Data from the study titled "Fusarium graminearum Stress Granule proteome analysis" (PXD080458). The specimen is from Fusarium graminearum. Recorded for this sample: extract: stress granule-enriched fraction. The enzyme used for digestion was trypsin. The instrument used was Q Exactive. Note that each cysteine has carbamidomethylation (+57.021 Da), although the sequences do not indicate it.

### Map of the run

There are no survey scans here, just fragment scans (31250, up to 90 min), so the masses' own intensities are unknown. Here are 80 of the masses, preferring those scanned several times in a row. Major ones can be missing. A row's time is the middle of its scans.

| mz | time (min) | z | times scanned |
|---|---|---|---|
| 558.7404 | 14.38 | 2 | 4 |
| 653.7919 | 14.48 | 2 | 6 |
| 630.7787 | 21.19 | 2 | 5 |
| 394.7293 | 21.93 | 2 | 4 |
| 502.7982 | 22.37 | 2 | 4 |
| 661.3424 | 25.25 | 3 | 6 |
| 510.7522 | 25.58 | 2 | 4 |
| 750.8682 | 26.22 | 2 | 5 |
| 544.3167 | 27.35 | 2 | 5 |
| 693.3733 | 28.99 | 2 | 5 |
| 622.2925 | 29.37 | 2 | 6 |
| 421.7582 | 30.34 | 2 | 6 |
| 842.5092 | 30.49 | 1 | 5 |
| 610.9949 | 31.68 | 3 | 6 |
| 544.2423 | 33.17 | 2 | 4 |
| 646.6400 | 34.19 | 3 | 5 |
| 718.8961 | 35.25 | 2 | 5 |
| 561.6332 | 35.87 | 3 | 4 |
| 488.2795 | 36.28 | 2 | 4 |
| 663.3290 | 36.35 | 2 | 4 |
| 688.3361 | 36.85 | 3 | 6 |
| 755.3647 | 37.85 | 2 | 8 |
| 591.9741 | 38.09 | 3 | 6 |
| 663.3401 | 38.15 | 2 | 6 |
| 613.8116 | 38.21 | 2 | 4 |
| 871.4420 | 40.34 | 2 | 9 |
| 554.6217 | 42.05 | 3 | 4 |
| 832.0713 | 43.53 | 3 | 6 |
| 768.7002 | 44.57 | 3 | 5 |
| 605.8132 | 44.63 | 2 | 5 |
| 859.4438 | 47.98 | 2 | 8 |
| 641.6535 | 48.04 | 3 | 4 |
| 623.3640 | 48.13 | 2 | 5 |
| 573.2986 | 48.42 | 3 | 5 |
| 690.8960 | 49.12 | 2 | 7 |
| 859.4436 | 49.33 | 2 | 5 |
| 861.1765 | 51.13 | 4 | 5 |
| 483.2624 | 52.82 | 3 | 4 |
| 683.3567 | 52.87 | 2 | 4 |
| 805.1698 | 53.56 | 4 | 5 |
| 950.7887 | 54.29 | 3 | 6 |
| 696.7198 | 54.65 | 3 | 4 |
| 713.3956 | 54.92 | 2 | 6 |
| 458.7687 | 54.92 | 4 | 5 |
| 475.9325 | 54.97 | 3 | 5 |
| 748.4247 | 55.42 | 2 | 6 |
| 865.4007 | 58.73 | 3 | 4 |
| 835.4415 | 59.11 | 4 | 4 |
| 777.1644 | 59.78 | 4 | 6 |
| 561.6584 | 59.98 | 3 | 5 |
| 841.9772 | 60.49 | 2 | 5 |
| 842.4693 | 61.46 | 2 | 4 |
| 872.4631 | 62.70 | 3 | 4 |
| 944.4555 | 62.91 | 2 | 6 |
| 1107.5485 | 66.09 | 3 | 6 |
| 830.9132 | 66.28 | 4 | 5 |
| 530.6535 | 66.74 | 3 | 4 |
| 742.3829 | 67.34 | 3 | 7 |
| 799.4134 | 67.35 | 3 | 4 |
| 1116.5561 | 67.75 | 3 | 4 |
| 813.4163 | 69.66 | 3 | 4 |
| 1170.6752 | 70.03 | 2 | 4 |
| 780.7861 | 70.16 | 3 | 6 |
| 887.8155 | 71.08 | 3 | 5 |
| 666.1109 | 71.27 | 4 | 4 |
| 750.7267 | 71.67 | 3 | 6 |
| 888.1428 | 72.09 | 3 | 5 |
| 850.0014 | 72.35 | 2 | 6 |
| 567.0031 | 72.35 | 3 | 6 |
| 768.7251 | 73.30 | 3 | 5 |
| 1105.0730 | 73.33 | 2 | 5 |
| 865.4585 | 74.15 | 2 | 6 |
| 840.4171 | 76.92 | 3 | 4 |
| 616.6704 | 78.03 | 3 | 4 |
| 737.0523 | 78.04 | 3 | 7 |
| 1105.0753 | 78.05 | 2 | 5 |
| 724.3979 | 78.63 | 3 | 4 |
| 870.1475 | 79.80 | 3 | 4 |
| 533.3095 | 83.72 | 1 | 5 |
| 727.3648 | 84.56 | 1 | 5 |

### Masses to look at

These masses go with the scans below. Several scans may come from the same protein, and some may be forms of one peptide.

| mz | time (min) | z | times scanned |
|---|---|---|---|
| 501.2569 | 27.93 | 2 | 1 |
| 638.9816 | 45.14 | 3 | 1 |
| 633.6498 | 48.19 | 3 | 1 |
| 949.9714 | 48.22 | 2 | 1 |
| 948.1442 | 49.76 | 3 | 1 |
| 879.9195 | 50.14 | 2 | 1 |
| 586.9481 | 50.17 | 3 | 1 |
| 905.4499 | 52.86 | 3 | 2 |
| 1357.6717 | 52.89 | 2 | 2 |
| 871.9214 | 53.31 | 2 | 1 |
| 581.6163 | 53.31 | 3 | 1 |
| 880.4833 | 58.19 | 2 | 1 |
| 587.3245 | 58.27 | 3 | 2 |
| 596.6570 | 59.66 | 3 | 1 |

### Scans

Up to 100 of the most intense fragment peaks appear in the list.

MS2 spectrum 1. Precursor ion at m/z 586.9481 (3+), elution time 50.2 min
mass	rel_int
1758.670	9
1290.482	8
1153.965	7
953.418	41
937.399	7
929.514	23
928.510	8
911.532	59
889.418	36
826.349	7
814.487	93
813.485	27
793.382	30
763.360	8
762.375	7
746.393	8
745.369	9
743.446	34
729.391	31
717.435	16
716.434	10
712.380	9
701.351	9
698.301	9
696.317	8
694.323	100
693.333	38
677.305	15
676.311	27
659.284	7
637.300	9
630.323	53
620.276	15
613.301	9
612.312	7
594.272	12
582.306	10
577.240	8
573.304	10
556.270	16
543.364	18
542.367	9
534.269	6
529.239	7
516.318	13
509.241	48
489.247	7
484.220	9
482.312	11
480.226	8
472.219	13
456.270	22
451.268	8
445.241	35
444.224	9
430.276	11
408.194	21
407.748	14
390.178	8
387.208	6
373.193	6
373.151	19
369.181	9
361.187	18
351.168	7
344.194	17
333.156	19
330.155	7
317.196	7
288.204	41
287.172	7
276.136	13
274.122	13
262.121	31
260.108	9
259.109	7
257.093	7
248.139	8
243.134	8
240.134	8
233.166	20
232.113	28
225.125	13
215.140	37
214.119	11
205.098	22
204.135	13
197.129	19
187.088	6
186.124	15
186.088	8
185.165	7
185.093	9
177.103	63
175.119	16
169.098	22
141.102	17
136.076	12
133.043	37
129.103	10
Proposed sequence: GFQFNVICVGQTGM[Oxidation]GK
Estimated probability: 0.99
Competing matches: none close
From: Septin-type G domain-containing protein (FUG_LOCUS355997, A0A2H3FXA9, Gibberella zeae)
Ions assigned: 204.135 y2 | 351.168 y3 | 408.194 y4 | 509.241 y5 | 637.300 y6 | 694.323 y7 | 793.382 y8 | 953.418 y9 | 205.098 b2 | 333.156 b3 | 480.226 b4 | 594.272 b5 | 693.333 b6 | 129.103 y1-H2O | 186.124 y2-H2O | 287.172 y3-CH4SO | 344.194 y4-CH4SO | 445.241 y5-CH4SO | 573.304 y6-CH4SO | 620.276 y6-NH3 | 630.323 y7-CH4SO | 729.391 y8-CH4SO | 889.418 y9-CH4SO | 187.088 b2-H2O | 577.240 b5-NH3 | 676.311 b6-NH3 | 177.103 a2 | 361.187 internal FNV | 373.193 internal VIC | 390.178 internal QFN | 489.247 internal QFNV | 133.043 imm(C(cam))
Probable co-eluting peptide: EIDPSLLDLR (2+), giving 175.119 y1 | 243.134 b2 | 288.204 y2 | 516.318 y4 | 716.434 y6 | 813.485 y7 | 928.510 y8

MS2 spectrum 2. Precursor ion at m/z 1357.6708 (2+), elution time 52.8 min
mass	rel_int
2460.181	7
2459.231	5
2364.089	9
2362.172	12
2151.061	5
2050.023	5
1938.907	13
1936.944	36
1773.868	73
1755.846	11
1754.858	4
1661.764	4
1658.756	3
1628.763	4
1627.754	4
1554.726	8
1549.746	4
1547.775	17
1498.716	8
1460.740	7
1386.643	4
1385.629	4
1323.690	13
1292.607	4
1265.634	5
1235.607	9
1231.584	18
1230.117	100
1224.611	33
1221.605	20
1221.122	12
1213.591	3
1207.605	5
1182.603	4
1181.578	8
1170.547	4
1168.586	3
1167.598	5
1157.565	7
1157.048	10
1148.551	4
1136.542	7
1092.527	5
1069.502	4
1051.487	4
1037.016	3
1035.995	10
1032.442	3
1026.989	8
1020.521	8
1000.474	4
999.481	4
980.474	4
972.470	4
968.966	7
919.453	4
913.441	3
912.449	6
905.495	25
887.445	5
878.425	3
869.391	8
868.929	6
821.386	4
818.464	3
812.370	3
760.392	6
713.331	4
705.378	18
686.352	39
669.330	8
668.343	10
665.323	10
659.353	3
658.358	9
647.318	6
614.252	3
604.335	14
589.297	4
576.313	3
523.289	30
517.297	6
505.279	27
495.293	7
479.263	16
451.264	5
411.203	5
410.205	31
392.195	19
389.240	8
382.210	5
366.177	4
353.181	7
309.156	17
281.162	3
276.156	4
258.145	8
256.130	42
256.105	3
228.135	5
Proposed sequence: [Acetyl]-AAAPPNTIYPESHVGFDSITSQIEK
Estimated probability: 0.99
Competing matches: none close
From: Septin-type G domain-containing protein (FUG_LOCUS355997, A0A2H3FXA9, Gibberella zeae)
Ions assigned: 276.156 y2 | 389.240 y3 | 517.297 y4 | 604.335 y5 | 705.378 y6 | 818.464 y7 | 905.495 y8 | 1020.521 y9 | 1167.598 y10 | 1224.611 y11 | 1323.690 y12 | 1460.740 y13 | 1773.868 y16 | 887.445 y16 2+ | 1936.944 y17 | 968.966 y17 2+ | 2050.023 y18 | 2151.061 y19 | 2362.172 y21 | 1181.578 y21 2+ | 2459.231 y22 | 1230.117 y22 2+ | 1265.634 y23 2+ | 256.130 b3 | 353.181 b4 | 665.323 b7 | 1547.775 b15 | 258.145 y2-H2O | 1207.605 y11-NH3 | 1755.846 y16-H2O | 878.425 y16-H2O 2+ | 1221.122 y22-H2O 2+ | 1221.605 y22-NH3 2+ | 1292.607 y24-NH3 2+ | 647.318 b7-H2O | 760.392 b8-H2O | 228.135 a3 | 309.156 internal PPN | 410.205 internal PPNT | 523.289 internal PPNTI | 589.297 internal PNTIY | 686.352 internal PPNTIY

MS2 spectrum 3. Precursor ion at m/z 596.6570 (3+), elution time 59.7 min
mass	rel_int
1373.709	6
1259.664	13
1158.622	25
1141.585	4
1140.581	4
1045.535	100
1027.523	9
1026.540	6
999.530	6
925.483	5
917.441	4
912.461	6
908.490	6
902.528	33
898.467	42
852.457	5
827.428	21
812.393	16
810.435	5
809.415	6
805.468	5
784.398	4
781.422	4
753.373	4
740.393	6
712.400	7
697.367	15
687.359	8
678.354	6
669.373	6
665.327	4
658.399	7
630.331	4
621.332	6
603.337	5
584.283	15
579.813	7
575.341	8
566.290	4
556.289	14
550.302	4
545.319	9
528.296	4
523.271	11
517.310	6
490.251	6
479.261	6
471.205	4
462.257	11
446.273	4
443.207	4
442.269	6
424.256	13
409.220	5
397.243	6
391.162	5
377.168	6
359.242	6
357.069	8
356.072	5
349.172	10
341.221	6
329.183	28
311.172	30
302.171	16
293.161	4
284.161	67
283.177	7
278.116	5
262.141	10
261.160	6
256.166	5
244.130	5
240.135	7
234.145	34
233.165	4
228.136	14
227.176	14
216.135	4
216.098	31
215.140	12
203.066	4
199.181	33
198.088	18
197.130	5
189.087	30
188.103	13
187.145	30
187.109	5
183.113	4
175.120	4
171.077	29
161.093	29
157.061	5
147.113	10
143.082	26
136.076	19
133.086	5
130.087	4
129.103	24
Proposed sequence: STLINTIFAS[Formyl]HLIDSK
Estimated probability: 0.65
Competing matches: STLINTIFASHLIDS[Formyl]K (prob. 0.15); something else (prob. 0.20)
Same sequence; the site is what is uncertain.
From: Septin-type G domain-containing protein (FUG_LOCUS355997, A0A2H3FXA9, Gibberella zeae)
Ions assigned for the first candidate: 147.113 y1 | 234.145 y2 | 349.172 y3 | 462.257 y4 | 575.341 y5 | 712.400 y6 | 827.428 y7 | 898.467 y8 | 1045.535 y9 | 523.271 y9 2+ | 1158.622 y10 | 579.813 y10 2+ | 1259.664 y11 | 630.331 y11 2+ | 1373.709 y12 | 687.359 y12 2+ | 189.087 b2 | 302.171 b3 | 129.103 y1-H2O | 130.087 y1-NH3 | 216.135 y2-H2O | 809.415 y7-H2O | 1027.523 y9-H2O | 1141.585 y10-NH3 | 621.332 y11-H2O 2+ | 678.354 y12-H2O 2+ | 171.077 b2-H2O | 284.161 b3-H2O | 397.243 b4-H2O | 161.093 a2 | 187.145 internal TL-CO | 188.103 internal NT-CO | 197.130 internal TL-H2O | 198.088 internal NT-H2O | 199.181 internal LI-CO | 203.066 internal DS | 215.140 internal TL | 216.098 internal NT | 227.176 internal LI | 228.136 internal IN | 233.165 internal IF-CO | 261.160 internal IF | 311.172 internal INT-H2O | 329.183 internal INT | 341.221 internal LIN | 442.269 internal TLIN | 479.261 internal S[Formyl]HLI

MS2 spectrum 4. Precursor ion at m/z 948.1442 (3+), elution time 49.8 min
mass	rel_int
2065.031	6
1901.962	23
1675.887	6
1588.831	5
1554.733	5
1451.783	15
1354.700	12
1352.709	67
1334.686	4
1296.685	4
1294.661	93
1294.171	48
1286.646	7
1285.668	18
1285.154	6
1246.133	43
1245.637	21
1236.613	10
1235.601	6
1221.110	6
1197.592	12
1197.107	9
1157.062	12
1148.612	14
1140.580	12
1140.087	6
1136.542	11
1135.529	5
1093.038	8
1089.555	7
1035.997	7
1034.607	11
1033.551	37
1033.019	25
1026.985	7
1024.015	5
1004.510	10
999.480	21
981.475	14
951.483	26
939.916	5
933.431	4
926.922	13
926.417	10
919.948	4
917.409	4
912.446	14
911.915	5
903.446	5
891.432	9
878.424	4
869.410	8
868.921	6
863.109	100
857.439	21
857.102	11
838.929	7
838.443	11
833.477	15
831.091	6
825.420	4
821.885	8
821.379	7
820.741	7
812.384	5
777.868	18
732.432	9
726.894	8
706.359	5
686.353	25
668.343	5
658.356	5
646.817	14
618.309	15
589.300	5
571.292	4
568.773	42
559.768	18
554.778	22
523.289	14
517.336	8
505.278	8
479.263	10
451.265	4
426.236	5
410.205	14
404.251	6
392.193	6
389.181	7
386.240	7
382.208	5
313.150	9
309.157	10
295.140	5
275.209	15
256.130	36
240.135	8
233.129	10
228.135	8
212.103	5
Against scan 2, the neutral mass is about 128.08 Da heavier. The peaks in common include that scan's b3. Shifted by that mass: scan 2's y3 to 517.336 (y4 here), y5 to 732.432 (y6 here), y6 to 833.477 (y7 here), y9 to 1148.612 (y10 here), y11 to 1352.709 (y12 here).
Proposed sequence: [Acetyl]-AAAPPNTIYPESHVGFDSITSQIEKK
Estimated probability: 0.99
Competing matches: none close
From: Septin-type G domain-containing protein (FUG_LOCUS355997, A0A2H3FXA9, Gibberella zeae)
Ions assigned: 275.209 y2 | 404.251 y3 | 517.336 y4 | 732.432 y6 | 833.477 y7 | 1148.612 y10 | 1352.709 y12 | 1451.783 y13 | 1588.831 y14 | 1675.887 y15 | 838.443 y15 2+ | 1901.962 y17 | 951.483 y17 2+ | 2065.031 y18 | 1033.019 y18 2+ | 1089.555 y19 2+ | 1140.087 y20 2+ | 1197.107 y21 2+ | 1245.637 y22 2+ | 1294.171 y23 2+ | 863.109 y23 3+ | 256.130 b3 | 386.240 y3-H2O | 1334.686 y12-H2O | 668.343 y12-NH3 2+ | 1024.015 y18-H2O 2+ | 1285.154 y23-H2O 2+ | 1236.613 b12-H2O | 228.135 a3 | 240.135 internal AAP | 295.140 internal PNT-H2O | 309.157 internal PPN | 313.150 internal PNT | 410.205 internal PPNT | 426.236 internal PNTI | 523.289 internal PPNTI | 589.300 internal PNTIY | 686.353 internal PPNTIY | 1140.580 y20 2+ iso1 | 1246.133 y22 2+ iso1

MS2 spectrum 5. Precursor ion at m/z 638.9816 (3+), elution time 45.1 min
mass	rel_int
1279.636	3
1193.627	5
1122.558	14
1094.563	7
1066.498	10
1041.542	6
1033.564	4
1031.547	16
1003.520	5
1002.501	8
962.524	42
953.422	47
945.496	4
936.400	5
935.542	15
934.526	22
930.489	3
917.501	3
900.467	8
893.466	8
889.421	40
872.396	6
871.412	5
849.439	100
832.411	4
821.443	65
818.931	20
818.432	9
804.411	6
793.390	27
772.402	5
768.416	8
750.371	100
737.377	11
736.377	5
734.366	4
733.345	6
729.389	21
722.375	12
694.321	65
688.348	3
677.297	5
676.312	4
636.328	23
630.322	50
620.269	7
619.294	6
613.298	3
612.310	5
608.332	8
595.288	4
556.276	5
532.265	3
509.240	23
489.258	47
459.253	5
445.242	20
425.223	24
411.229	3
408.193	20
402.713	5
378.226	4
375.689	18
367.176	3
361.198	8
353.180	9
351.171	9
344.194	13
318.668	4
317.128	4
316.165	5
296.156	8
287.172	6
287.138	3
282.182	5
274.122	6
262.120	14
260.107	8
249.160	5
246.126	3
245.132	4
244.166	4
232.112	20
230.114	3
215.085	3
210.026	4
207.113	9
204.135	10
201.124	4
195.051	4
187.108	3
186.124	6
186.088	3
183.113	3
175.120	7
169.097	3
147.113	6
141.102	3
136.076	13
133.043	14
Relative to scan 1, the neutral mass is about 156.10 Da heavier. The peaks in common include scan 1's y2, y3, y4, y5, y7, y8 and y9. Shifted by that mass: scan 1's b2 to 361.198 (b3 here), b3 to 489.258 (b4 here), b4 to 636.328 (b5 here), b5 to 750.371 (b6 here), b6 to 849.439 (b7 here).
Proposed sequence: RGFQFNVICVGQTGM[Oxidation]GK
Estimated probability: 0.99
Competing matches: none close
From: Septin-type G domain-containing protein (FUG_LOCUS355997, A0A2H3FXA9, Gibberella zeae)
Ions assigned: 147.113 y1 | 204.135 y2 | 351.171 y3 | 408.193 y4 | 509.240 y5 | 694.321 y7 | 793.390 y8 | 953.422 y9 | 1066.498 y10 | 361.198 b3 | 489.258 b4 | 245.132 b4 2+ | 636.328 b5 | 318.668 b5 2+ | 750.371 b6 | 375.689 b6 2+ | 849.439 b7 | 425.223 b7 2+ | 962.524 b8 | 1122.558 b9 | 186.124 y2-H2O | 187.108 y2-NH3 | 287.172 y3-CH4SO | 344.194 y4-CH4SO | 445.242 y5-CH4SO | 620.269 y6-NH3 | 630.322 y7-CH4SO | 676.312 y7-H2O | 677.297 y7-NH3 | 729.389 y8-CH4SO | 889.421 y9-CH4SO | 936.400 y9-NH3 | 1002.501 y10-CH4SO | 871.412 y16-NH3 2+ | 733.345 b6-NH3 | 367.176 b6-NH3 2+ | 832.411 b7-NH3 | 945.496 b8-NH3 | 608.332 a5 | 722.375 a6 | 821.443 a7 | 934.526 a8 | 1094.563 a9 | 186.088 internal GQ | 230.114 internal QT | 232.112 internal CV-CO | 246.126 internal IC-CO | 260.107 internal CV | 262.120 internal FN | 274.122 internal IC | 287.138 internal GQT | 317.128 internal CVG | 133.043 imm(C(cam))

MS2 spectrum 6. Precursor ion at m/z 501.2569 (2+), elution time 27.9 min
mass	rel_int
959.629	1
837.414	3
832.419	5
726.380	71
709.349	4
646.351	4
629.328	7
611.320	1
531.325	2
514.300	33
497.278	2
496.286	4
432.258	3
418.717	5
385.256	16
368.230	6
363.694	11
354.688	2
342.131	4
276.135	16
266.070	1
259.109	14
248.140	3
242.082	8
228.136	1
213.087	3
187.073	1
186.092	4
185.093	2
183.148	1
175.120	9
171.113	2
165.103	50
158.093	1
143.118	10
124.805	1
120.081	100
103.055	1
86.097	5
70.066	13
Proposed sequence: FQPDEPIR
Estimated probability: 0.99
Competing matches: none close
From: Septin-type G domain-containing protein (FUG_LOCUS355997, A0A2H3FXA9, Gibberella zeae)
Ions assigned: 175.120 y1 | 385.256 y3 | 514.300 y4 | 629.328 y5 | 726.380 y6 | 363.694 y6 2+ | 276.135 b2 | 158.093 y1-NH3 | 368.230 y3-NH3 | 496.286 y4-H2O | 497.278 y4-NH3 | 611.320 y5-H2O | 709.349 y6-NH3 | 354.688 y6-H2O 2+ | 837.414 y7-NH3 | 418.717 y7-H2O 2+ | 259.109 b2-NH3 | 248.140 a2 | 185.093 internal PD-CO | 213.087 internal PD | 342.131 internal PDE | 70.066 imm(P) | 86.097 imm(L/I) | 120.081 imm(F)

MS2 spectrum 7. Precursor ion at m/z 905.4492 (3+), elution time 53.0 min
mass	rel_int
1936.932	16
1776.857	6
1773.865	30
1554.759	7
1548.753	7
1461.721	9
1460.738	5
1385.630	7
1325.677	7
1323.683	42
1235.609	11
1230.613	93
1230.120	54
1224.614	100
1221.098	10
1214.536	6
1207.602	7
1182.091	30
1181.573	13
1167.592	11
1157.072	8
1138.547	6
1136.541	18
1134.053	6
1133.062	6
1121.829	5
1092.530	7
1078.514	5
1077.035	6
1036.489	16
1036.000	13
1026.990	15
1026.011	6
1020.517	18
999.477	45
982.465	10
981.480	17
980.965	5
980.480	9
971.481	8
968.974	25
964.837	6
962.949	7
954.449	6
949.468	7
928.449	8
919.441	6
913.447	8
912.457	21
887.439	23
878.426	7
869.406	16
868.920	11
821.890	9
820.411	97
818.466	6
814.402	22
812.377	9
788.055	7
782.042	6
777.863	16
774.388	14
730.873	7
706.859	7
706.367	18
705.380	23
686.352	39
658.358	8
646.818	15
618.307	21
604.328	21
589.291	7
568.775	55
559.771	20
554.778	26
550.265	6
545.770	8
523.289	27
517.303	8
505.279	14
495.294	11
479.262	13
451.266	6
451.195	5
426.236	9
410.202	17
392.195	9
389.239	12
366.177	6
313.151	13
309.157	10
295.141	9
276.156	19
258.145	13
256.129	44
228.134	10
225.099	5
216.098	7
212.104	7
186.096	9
Same neutral mass as scan 2, at another charge and at about the same time. The peaks in common include scan 2's y12, y13, y16, y16 2+, y17, y17 2+, y21 2+ and y22 2+.
Proposed sequence: [Acetyl]-AAAPPNTIYPESHVGFDSITSQIEK
Estimated probability: 0.99
Competing matches: none close
From: Septin-type G domain-containing protein (FUG_LOCUS355997, A0A2H3FXA9, Gibberella zeae)
Ions assigned: 276.156 y2 | 389.239 y3 | 517.303 y4 | 604.328 y5 | 705.380 y6 | 818.466 y7 | 1020.517 y9 | 1167.592 y10 | 1224.614 y11 | 1323.683 y12 | 1460.738 y13 | 730.873 y13 2+ | 1773.865 y16 | 887.439 y16 2+ | 1936.932 y17 | 968.974 y17 2+ | 1133.062 y20 2+ | 1181.573 y21 2+ | 1230.120 y22 2+ | 820.411 y22 3+ | 256.129 b3 | 774.388 b15 2+ | 258.145 y2-H2O | 1207.602 y11-NH3 | 878.426 y16-H2O 2+ | 1221.098 y22-H2O 2+ | 228.134 a3 | 295.141 internal PNT-H2O | 309.157 internal PPN | 313.151 internal PNT | 410.202 internal PPNT | 426.236 internal PNTI | 451.195 internal PESH | 523.289 internal PPNTI | 550.265 internal PESHV | 686.352 internal PPNTIY | 1230.613 y22 2+ iso1

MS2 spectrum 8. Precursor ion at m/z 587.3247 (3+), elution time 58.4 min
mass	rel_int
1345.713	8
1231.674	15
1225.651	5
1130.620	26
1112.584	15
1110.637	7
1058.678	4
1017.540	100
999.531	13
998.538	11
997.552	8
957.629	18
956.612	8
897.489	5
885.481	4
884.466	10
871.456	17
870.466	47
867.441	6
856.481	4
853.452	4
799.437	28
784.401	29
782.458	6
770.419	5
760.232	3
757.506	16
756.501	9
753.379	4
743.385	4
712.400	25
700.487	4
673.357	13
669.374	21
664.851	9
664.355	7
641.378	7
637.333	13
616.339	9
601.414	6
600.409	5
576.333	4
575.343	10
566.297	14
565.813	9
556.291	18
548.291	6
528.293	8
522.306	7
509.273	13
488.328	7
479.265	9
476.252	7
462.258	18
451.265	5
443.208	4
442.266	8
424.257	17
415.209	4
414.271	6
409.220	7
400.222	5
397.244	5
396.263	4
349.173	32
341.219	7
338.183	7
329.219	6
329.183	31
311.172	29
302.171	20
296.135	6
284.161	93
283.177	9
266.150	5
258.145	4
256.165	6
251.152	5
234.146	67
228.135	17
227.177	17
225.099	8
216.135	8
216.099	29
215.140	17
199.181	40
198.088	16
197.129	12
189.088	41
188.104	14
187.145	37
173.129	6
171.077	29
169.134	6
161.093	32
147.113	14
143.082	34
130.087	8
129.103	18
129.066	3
Proposed sequence: STLINTIFASHLIDSK
Estimated probability: 0.99
Competing matches: none close
From: Septin-type G domain-containing protein (FUG_LOCUS355997, A0A2H3FXA9, Gibberella zeae)
Ions assigned: 147.113 y1 | 234.146 y2 | 349.173 y3 | 462.258 y4 | 575.343 y5 | 712.400 y6 | 799.437 y7 | 400.222 y7 2+ | 870.466 y8 | 1017.540 y9 | 509.273 y9 2+ | 1130.620 y10 | 565.813 y10 2+ | 1231.674 y11 | 616.339 y11 2+ | 1345.713 y12 | 673.357 y12 2+ | 189.088 b2 | 302.171 b3 | 129.103 y1-H2O | 130.087 y1-NH3 | 216.135 y2-H2O | 853.452 y8-NH3 | 999.531 y9-H2O | 664.355 y12-H2O 2+ | 664.851 y12-NH3 2+ | 171.077 b2-H2O | 284.161 b3-H2O | 397.244 b4-H2O | 161.093 a2 | 187.145 internal TL-CO | 188.104 internal NT-CO | 197.129 internal TL-H2O | 198.088 internal NT-H2O | 199.181 internal LI-CO | 215.140 internal TL | 216.099 internal NT | 225.099 internal SH | 227.177 internal LI | 228.135 internal IN | 251.152 internal HL | 296.135 internal ASH | 311.172 internal INT-H2O | 329.183 internal INT | 338.183 internal SHL | 341.219 internal LIN | 409.220 internal ASHL | 442.266 internal TLIN | 443.208 internal FASH | 451.265 internal SHLI | 476.252 internal NTIF | 479.265 internal HLID

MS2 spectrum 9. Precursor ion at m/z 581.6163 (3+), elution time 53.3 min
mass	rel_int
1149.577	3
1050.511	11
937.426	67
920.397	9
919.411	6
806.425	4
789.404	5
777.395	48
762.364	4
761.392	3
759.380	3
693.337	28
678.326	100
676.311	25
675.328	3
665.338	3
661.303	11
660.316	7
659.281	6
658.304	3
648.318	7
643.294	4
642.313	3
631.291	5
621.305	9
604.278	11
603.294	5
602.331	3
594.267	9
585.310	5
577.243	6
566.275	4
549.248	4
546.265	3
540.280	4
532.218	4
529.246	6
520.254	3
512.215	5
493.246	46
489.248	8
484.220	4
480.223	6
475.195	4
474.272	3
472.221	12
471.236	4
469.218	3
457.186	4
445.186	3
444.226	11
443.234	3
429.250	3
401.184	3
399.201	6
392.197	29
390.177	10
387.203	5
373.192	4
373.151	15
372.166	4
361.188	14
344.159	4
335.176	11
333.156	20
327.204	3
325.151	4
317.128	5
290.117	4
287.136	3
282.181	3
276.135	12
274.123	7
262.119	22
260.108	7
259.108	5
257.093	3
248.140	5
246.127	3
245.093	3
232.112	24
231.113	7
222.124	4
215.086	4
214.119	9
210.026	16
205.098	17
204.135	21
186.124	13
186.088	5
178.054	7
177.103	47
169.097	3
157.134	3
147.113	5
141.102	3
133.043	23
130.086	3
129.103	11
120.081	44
Compared with scan 1, the neutral mass is about 16.00 Da lighter. Shared peaks include scan 1's b2, b3, b4, b5, b6 and y2. Moved by the same mass: scan 1's y3 to 335.176, y4 to 392.197, y5 to 493.246, y6 to 621.305, y7 to 678.326.
Proposed sequence: GFQFNVICVGQTGMGK
Estimated probability: 0.99
Competing matches: none close
From: Septin-type G domain-containing protein (FUG_LOCUS355997, A0A2H3FXA9, Gibberella zeae)
Ions assigned: 147.113 y1 | 204.135 y2 | 335.176 y3 | 392.197 y4 | 493.246 y5 | 621.305 y6 | 678.326 y7 | 777.395 y8 | 937.426 y9 | 469.218 y9 2+ | 1050.511 y10 | 1149.577 y11 | 205.098 b2 | 333.156 b3 | 480.223 b4 | 594.267 b5 | 693.337 b6 | 806.425 b7 | 129.103 y1-H2O | 130.086 y1-NH3 | 186.124 y2-H2O | 603.294 y6-H2O | 604.278 y6-NH3 | 660.316 y7-H2O | 661.303 y7-NH3 | 759.380 y8-H2O | 919.411 y9-H2O | 920.397 y9-NH3 | 577.243 b5-NH3 | 675.328 b6-H2O | 676.311 b6-NH3 | 177.103 a2 | 566.275 a5 | 665.338 a6 | 186.088 internal GQ | 214.119 internal NV | 232.112 internal CV-CO | 246.127 internal IC-CO | 248.140 internal FQ-CO | 260.108 internal CV | 262.119 internal FN | 274.123 internal IC | 276.135 internal FQ | 287.136 internal GQT | 290.117 internal TGM | 317.128 internal CVG | 327.204 internal NVI | 344.159 internal GQTG | 361.188 internal FNV | 373.192 internal VIC | 390.177 internal QFN | 445.186 internal CVGQ | 474.272 internal FNVI | 489.248 internal QFNV | 120.081 imm(F) | 133.043 imm(C(cam))

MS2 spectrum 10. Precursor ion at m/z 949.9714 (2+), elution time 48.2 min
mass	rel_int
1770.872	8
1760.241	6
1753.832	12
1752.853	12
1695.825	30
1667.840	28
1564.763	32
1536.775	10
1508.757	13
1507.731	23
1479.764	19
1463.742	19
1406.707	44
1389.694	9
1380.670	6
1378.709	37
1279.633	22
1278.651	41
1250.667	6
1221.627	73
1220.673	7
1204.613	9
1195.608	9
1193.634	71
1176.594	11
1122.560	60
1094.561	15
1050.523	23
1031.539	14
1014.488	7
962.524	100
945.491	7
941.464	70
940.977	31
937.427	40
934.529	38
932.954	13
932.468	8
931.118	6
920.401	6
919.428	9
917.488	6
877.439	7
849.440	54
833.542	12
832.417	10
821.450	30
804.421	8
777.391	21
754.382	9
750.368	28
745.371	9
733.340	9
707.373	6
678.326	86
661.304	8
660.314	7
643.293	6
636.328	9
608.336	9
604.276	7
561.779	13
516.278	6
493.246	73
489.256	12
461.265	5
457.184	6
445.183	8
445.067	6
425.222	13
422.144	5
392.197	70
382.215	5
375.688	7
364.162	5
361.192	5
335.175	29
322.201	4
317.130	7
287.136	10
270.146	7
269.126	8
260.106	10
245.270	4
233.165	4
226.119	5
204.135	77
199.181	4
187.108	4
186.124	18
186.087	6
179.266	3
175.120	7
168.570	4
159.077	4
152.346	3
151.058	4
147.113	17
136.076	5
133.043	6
Relative to scan 5, the neutral mass is about 15.99 Da lighter. Shared peaks include scan 5's b4, b5, b6, b7, b8, b9, y1 and y2. Shifted by that mass: that scan's y3 to 335.175, y4 to 392.197, y5 to 493.246, y7 to 678.326, y8 to 777.391.
Proposed sequence: RGFQFNVICVGQTGMGK
Estimated probability: 0.99
Competing matches: none close
From: Septin-type G domain-containing protein (FUG_LOCUS355997, A0A2H3FXA9, Gibberella zeae)
Ions assigned: 147.113 y1 | 204.135 y2 | 335.175 y3 | 392.197 y4 | 493.246 y5 | 678.326 y7 | 777.391 y8 | 937.427 y9 | 1050.523 y10 | 361.192 b3 | 489.256 b4 | 636.328 b5 | 750.368 b6 | 849.440 b7 | 962.524 b8 | 1122.560 b9 | 561.779 b9 2+ | 1221.627 b10 | 1278.651 b11 | 1406.707 b12 | 1507.731 b13 | 754.382 b13 2+ | 1564.763 b14 | 1695.825 b15 | 1752.853 b16 | 186.124 y2-H2O | 187.108 y2-NH3 | 604.276 y6-NH3 | 660.314 y7-H2O | 661.304 y7-NH3 | 919.428 y9-H2O | 920.401 y9-NH3 | 733.340 b6-NH3 | 832.417 b7-NH3 | 945.491 b8-NH3 | 1204.613 b10-NH3 | 1389.694 b12-NH3 | 745.371 b13-H2O 2+ | 461.265 a4 | 608.336 a5 | 821.450 a7 | 934.529 a8 | 1094.561 a9 | 1193.634 a10 | 1378.709 a12 | 1479.764 a13 | 1536.775 a14 | 940.977 p-H2O 2+ | 941.464 p-NH3 2+ | 159.077 internal TG | 186.087 internal GQ | 260.106 internal CV | 269.126 internal GQT-H2O | 287.136 internal GQT | 317.130 internal CVG | 133.043 imm(C(cam))

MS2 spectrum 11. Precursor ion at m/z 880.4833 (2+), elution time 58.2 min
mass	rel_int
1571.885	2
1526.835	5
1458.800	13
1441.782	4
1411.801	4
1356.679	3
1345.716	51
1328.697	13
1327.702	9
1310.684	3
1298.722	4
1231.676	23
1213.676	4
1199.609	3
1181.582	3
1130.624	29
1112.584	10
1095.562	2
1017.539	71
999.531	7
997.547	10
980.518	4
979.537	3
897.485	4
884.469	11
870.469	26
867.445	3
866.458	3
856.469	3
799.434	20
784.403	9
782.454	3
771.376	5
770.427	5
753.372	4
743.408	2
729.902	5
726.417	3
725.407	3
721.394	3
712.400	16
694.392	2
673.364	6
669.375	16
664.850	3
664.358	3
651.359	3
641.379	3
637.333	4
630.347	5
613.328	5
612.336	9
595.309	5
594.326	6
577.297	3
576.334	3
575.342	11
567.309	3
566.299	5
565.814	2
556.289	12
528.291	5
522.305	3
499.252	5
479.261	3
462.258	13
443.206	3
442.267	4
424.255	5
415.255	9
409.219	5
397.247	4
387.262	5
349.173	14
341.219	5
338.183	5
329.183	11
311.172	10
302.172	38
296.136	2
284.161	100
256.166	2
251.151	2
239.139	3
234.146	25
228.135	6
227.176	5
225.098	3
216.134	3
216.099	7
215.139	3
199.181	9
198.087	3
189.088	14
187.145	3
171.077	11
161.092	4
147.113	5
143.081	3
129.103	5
Same neutral mass as scan 8, in a different charge state and at about the same time. Recurring here: scan 8's y7, y8, y9, y10, y10 2+, y11, y12 and y12 2+.
Proposed sequence: STLINTIFASHLIDSK
Estimated probability: 0.99
Competing matches: none close
From: Septin-type G domain-containing protein (FUG_LOCUS355997, A0A2H3FXA9, Gibberella zeae)
Ions assigned: 147.113 y1 | 234.146 y2 | 349.173 y3 | 462.258 y4 | 575.342 y5 | 712.400 y6 | 799.434 y7 | 870.469 y8 | 1017.539 y9 | 1130.624 y10 | 565.814 y10 2+ | 1231.676 y11 | 1345.716 y12 | 673.364 y12 2+ | 1458.800 y13 | 729.902 y13 2+ | 1571.885 y14 | 189.088 b2 | 302.172 b3 | 415.255 b4 | 630.347 b6 | 1298.722 b12 | 1411.801 b13 | 1526.835 b14 | 129.103 y1-H2O | 216.134 y2-H2O | 694.392 y6-H2O | 999.531 y9-H2O | 1327.702 y12-H2O | 1328.697 y12-NH3 | 664.358 y12-H2O 2+ | 664.850 y12-NH3 2+ | 1441.782 y13-NH3 | 721.394 y13-NH3 2+ | 171.077 b2-H2O | 284.161 b3-H2O | 397.247 b4-H2O | 612.336 b6-H2O | 161.092 a2 | 387.262 a4 | 187.145 internal TL-CO | 198.087 internal NT-H2O | 199.181 internal LI-CO | 215.139 internal TL | 216.099 internal NT | 225.098 internal SH | 227.176 internal LI | 228.135 internal IN | 251.151 internal HL | 296.136 internal ASH | 311.172 internal INT-H2O | 329.183 internal INT | 338.183 internal SHL | 341.219 internal LIN | 409.219 internal ASHL | 442.267 internal TLIN | 443.206 internal FASH | 479.261 internal HLID

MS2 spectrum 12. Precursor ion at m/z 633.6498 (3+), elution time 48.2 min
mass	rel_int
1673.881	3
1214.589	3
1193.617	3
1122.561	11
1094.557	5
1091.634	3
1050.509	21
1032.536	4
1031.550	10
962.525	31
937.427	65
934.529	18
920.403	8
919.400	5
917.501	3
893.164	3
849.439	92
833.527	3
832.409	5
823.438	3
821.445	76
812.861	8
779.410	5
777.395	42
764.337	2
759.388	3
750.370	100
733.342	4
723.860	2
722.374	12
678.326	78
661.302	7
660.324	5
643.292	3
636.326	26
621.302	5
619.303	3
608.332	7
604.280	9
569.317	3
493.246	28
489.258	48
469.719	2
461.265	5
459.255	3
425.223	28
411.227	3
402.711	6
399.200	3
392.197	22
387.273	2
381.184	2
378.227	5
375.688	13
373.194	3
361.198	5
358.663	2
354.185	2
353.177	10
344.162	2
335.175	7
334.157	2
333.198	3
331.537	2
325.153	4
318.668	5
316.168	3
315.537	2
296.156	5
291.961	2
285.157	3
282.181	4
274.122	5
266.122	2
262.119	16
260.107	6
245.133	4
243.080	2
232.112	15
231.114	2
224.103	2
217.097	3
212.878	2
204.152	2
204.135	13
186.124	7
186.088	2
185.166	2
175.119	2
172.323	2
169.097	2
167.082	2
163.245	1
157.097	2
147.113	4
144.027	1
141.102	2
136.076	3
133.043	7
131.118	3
Same neutral mass as scan 10, at another charge and at about the same time. Recurring here: that scan's y2, y3, y4, y5, y7, y8, y9 and y10.
Proposed sequence: RGFQFNVICVGQTGMGK
Estimated probability: 0.99
Competing matches: none close
From: Septin-type G domain-containing protein (FUG_LOCUS355997, A0A2H3FXA9, Gibberella zeae)
Ions assigned: 147.113 y1 | 204.135 y2 | 335.175 y3 | 392.197 y4 | 493.246 y5 | 621.302 y6 | 678.326 y7 | 777.395 y8 | 937.427 y9 | 1050.509 y10 | 361.198 b3 | 489.258 b4 | 245.133 b4 2+ | 636.326 b5 | 318.668 b5 2+ | 750.370 b6 | 375.688 b6 2+ | 849.439 b7 | 425.223 b7 2+ | 962.525 b8 | 1122.561 b9 | 186.124 y2-H2O | 604.280 y6-NH3 | 661.302 y7-NH3 | 759.388 y8-H2O | 920.403 y9-NH3 | 619.303 b5-NH3 | 733.342 b6-NH3 | 832.409 b7-NH3 | 461.265 a4 | 608.332 a5 | 722.374 a6 | 821.445 a7 | 934.529 a8 | 1094.557 a9 | 157.097 internal VG | 186.088 internal GQ | 232.112 internal CV-CO | 260.107 internal CV | 262.119 internal FN | 274.122 internal IC | 285.157 internal VGQ | 373.194 internal VIC | 133.043 imm(C(cam))

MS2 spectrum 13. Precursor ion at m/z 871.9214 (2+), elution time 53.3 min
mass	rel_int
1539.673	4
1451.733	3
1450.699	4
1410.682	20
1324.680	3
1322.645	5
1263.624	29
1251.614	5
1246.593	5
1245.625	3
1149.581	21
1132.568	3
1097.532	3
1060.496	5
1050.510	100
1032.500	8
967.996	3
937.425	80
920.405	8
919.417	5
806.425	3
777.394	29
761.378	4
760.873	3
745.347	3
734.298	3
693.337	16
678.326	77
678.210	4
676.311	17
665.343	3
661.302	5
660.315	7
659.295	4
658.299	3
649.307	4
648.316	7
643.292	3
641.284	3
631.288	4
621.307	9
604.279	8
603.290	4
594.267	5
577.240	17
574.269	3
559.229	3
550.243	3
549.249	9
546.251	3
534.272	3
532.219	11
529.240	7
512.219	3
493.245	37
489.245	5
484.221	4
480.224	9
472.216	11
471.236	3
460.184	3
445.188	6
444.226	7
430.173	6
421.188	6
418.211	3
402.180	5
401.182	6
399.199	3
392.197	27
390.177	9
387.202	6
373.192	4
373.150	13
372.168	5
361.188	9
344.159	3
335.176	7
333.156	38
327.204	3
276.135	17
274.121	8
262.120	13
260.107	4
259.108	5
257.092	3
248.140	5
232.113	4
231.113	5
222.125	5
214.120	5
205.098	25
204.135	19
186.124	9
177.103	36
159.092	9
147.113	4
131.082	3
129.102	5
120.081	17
The same neutral mass as scan 9, in a different charge state and at about the same time. The peaks in common include scan 9's y4, y5, y6, y7, y8, y9, y10 and y11.
Proposed sequence: GFQFNVICVGQTGMGK
Estimated probability: 0.99
Competing matches: none close
From: Septin-type G domain-containing protein (FUG_LOCUS355997, A0A2H3FXA9, Gibberella zeae)
Ions assigned: 147.113 y1 | 204.135 y2 | 335.176 y3 | 392.197 y4 | 493.245 y5 | 621.307 y6 | 678.326 y7 | 777.394 y8 | 937.425 y9 | 1050.510 y10 | 1149.581 y11 | 1263.624 y12 | 1410.682 y13 | 205.098 b2 | 333.156 b3 | 480.224 b4 | 594.267 b5 | 693.337 b6 | 806.425 b7 | 129.102 y1-H2O | 186.124 y2-H2O | 603.290 y6-H2O | 604.279 y6-NH3 | 660.315 y7-H2O | 661.302 y7-NH3 | 919.417 y9-H2O | 920.405 y9-NH3 | 1032.500 y10-H2O | 1246.593 y12-NH3 | 760.873 y14-H2O 2+ | 577.240 b5-NH3 | 676.311 b6-NH3 | 177.103 a2 | 665.343 a6 | 214.120 internal NV | 232.113 internal CV-CO | 248.140 internal FQ-CO | 260.107 internal CV | 262.120 internal FN | 274.121 internal IC | 276.135 internal FQ | 327.204 internal NVI | 344.159 internal GQTG | 361.188 internal FNV | 373.192 internal VIC | 390.177 internal QFN | 445.188 internal CVGQ | 489.245 internal QFNV | 120.081 imm(F) | 761.378 y14-H2O 2+ iso1

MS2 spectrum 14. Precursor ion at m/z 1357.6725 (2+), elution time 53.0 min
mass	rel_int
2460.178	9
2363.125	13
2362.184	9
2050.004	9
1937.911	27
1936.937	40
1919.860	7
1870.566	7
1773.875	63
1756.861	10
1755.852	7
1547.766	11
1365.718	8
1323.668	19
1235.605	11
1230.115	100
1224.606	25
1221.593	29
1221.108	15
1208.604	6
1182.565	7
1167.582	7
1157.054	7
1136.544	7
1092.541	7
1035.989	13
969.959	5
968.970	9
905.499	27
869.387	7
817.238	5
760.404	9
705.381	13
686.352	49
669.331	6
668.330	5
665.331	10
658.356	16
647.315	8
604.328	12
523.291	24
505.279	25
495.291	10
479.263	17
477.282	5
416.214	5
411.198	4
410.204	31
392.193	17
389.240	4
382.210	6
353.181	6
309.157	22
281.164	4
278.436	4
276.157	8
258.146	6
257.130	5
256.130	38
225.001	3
Same precursor as scan 2 and at about the same time. The peaks in common include that scan's y11, y12, y16, y17, y17 2+, y18, y21 and y22 2+.
Proposed sequence: [Acetyl]-AAAPPNTIYPESHVGFDSITSQIEK
Estimated probability: 0.99
Competing matches: none close
From: Septin-type G domain-containing protein (FUG_LOCUS355997, A0A2H3FXA9, Gibberella zeae)
Ions assigned: 276.157 y2 | 389.240 y3 | 604.328 y5 | 705.381 y6 | 905.499 y8 | 1224.606 y11 | 1323.668 y12 | 1773.875 y16 | 1936.937 y17 | 968.970 y17 2+ | 2050.004 y18 | 2362.184 y21 | 1230.115 y22 2+ | 256.130 b3 | 353.181 b4 | 665.331 b7 | 1167.582 b11 | 1547.766 b15 | 258.146 y2-H2O | 1755.852 y16-H2O | 1756.861 y16-NH3 | 1221.108 y22-H2O 2+ | 1221.593 y22-NH3 2+ | 647.315 b7-H2O | 760.404 b8-H2O | 309.157 internal PPN | 410.204 internal PPNT | 523.291 internal PPNTI | 686.352 internal PPNTIY

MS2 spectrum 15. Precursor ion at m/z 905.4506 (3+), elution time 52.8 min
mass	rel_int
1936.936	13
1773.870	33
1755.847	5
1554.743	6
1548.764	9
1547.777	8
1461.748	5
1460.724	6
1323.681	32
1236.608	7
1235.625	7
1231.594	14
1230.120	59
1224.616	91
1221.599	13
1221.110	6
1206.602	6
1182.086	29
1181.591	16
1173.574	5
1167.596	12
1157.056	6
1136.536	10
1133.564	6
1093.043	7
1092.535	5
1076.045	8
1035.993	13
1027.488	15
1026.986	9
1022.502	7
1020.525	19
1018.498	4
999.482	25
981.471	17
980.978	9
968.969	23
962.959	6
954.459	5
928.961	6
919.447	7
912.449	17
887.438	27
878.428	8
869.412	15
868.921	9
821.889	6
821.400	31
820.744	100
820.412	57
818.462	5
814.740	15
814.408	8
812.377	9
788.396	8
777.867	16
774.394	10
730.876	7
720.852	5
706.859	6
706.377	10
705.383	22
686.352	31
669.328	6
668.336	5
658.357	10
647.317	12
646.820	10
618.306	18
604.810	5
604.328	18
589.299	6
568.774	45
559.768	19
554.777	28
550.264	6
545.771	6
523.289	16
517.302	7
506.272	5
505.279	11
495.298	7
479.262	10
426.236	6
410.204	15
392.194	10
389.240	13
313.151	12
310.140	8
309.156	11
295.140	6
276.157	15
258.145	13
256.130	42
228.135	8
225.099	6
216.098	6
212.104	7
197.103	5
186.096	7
Same neutral mass as scan 14, at another charge and at about the same time. Recurring here: scan 14's y5, y6, y11, y12, y16, y17, y17 2+ and y22 2+.
Proposed sequence: [Acetyl]-AAAPPNTIYPESHVGFDSITSQIEK
Estimated probability: 0.99
Competing matches: none close
From: Septin-type G domain-containing protein (FUG_LOCUS355997, A0A2H3FXA9, Gibberella zeae)
Ions assigned: 276.157 y2 | 389.240 y3 | 517.302 y4 | 604.328 y5 | 705.383 y6 | 818.462 y7 | 1020.525 y9 | 1167.596 y10 | 1224.616 y11 | 1323.681 y12 | 1460.724 y13 | 730.876 y13 2+ | 774.394 y14 2+ | 1773.870 y16 | 887.438 y16 2+ | 1936.936 y17 | 968.969 y17 2+ | 1076.045 y19 2+ | 1181.591 y21 2+ | 1230.120 y22 2+ | 820.412 y22 3+ | 256.130 b3 | 1547.777 b15 | 258.145 y2-H2O | 1206.602 y11-H2O | 1755.847 y16-H2O | 878.428 y16-H2O 2+ | 1221.110 y22-H2O 2+ | 1221.599 y22-NH3 2+ | 647.317 b7-H2O | 1236.608 b12-H2O | 228.135 a3 | 295.140 internal PNT-H2O | 309.156 internal PPN | 313.151 internal PNT | 410.204 internal PPNT | 426.236 internal PNTI | 523.289 internal PPNTI | 550.264 internal PESHV | 589.299 internal PNTIY | 686.352 internal PPNTIY | 820.744 y22 3+ iso1 | 1182.086 y21 2+ iso1

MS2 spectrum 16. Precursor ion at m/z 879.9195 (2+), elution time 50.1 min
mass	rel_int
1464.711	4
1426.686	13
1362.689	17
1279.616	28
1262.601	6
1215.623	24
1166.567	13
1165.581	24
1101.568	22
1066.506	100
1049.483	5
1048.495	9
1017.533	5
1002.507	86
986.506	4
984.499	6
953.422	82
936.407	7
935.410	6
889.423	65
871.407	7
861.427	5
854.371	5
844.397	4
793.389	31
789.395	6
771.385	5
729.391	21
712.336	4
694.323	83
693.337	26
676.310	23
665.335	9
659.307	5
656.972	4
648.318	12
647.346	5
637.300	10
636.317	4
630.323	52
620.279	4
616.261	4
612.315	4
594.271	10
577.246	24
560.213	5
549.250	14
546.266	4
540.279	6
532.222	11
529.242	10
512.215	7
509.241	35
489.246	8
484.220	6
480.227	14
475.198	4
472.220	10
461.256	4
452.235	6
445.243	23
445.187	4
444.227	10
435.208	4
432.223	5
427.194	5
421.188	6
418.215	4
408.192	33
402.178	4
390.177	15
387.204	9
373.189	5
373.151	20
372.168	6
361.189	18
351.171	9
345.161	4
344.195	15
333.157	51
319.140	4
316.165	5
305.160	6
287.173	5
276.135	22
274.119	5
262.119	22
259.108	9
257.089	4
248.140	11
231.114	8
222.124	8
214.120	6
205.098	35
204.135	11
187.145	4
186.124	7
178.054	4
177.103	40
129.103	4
Same neutral mass as scan 1, in a different charge state and at about the same time. Recurring here: that scan's y2, y3, y4, y5, y6, y7, y8 and y9.
Proposed sequence: GFQFNVICVGQTGM[Oxidation]GK
Estimated probability: 0.99
Competing matches: none close
From: Septin-type G domain-containing protein (FUG_LOCUS355997, A0A2H3FXA9, Gibberella zeae)
Ions assigned: 204.135 y2 | 351.171 y3 | 408.192 y4 | 509.241 y5 | 637.300 y6 | 694.323 y7 | 793.389 y8 | 953.422 y9 | 1066.506 y10 | 1165.581 y11 | 1279.616 y12 | 1426.686 y13 | 205.098 b2 | 333.157 b3 | 480.227 b4 | 594.271 b5 | 693.337 b6 | 129.103 y1-H2O | 186.124 y2-H2O | 287.173 y3-CH4SO | 344.195 y4-CH4SO | 445.243 y5-CH4SO | 620.279 y6-NH3 | 630.323 y7-CH4SO | 729.391 y8-CH4SO | 889.423 y9-CH4SO | 935.410 y9-H2O | 1002.507 y10-CH4SO | 1049.483 y10-NH3 | 1215.623 y12-CH4SO | 1262.601 y12-NH3 | 1362.689 y13-CH4SO | 577.246 b5-NH3 | 676.310 b6-NH3 | 789.395 b7-NH3 | 1048.495 b9-NH3 | 177.103 a2 | 305.160 a3 | 871.407 p-NH3 2+ | 214.120 internal NV | 248.140 internal FQ-CO | 262.119 internal FN | 276.135 internal FQ | 361.189 internal FNV | 373.189 internal VIC | 390.177 internal QFN | 445.187 internal CVGQ | 489.246 internal QFNV | 936.407 y9-H2O iso1

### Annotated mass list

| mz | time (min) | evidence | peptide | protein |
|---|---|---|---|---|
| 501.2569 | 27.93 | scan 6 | FQPDEPIR | Septin-type G domain-containing protein (A0A2H3FXA9) |
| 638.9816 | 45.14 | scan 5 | RGFQFNVICVGQTGM[Oxidation]GK | Septin-type G domain-containing protein (A0A2H3FXA9) |
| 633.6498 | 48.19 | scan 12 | RGFQFNVICVGQTGMGK | Septin-type G domain-containing protein (A0A2H3FXA9) |
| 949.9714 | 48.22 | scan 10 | RGFQFNVICVGQTGMGK | Septin-type G domain-containing protein (A0A2H3FXA9) |
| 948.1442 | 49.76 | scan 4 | [Acetyl]-AAAPPNTIYPESHVGFDSITSQIEKK | Septin-type G domain-containing protein (A0A2H3FXA9) |
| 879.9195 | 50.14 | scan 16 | GFQFNVICVGQTGM[Oxidation]GK | Septin-type G domain-containing protein (A0A2H3FXA9) |
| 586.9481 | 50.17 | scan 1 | GFQFNVICVGQTGM[Oxidation]GK | Septin-type G domain-containing protein (A0A2H3FXA9) |
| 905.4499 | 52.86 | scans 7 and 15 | [Acetyl]-AAAPPNTIYPESHVGFDSITSQIEK | Septin-type G domain-containing protein (A0A2H3FXA9) |
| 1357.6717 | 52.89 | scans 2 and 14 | [Acetyl]-AAAPPNTIYPESHVGFDSITSQIEK | Septin-type G domain-containing protein (A0A2H3FXA9) |
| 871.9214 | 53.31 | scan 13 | GFQFNVICVGQTGMGK | Septin-type G domain-containing protein (A0A2H3FXA9) |
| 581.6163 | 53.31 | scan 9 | GFQFNVICVGQTGMGK | Septin-type G domain-containing protein (A0A2H3FXA9) |
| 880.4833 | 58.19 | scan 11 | STLINTIFASHLIDSK | Septin-type G domain-containing protein (A0A2H3FXA9) |
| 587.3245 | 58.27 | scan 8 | STLINTIFASHLIDSK | Septin-type G domain-containing protein (A0A2H3FXA9) |
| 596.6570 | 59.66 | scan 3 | STLINTIFAS[Formyl]HLIDSK (site uncertain) | Septin-type G domain-containing protein (A0A2H3FXA9) |

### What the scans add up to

- Scans 1, 2, 3, 4, 5, 6, 7, 8, 9, 10, 11, 12, 13, 14, 15 and 16: 6 peptides of Septin-type G domain-containing protein (FUG_LOCUS355997, A0A2H3FXA9, Gibberella zeae). These scans cover residues 2-27, 31-63 and 66-73 of its 338 residues.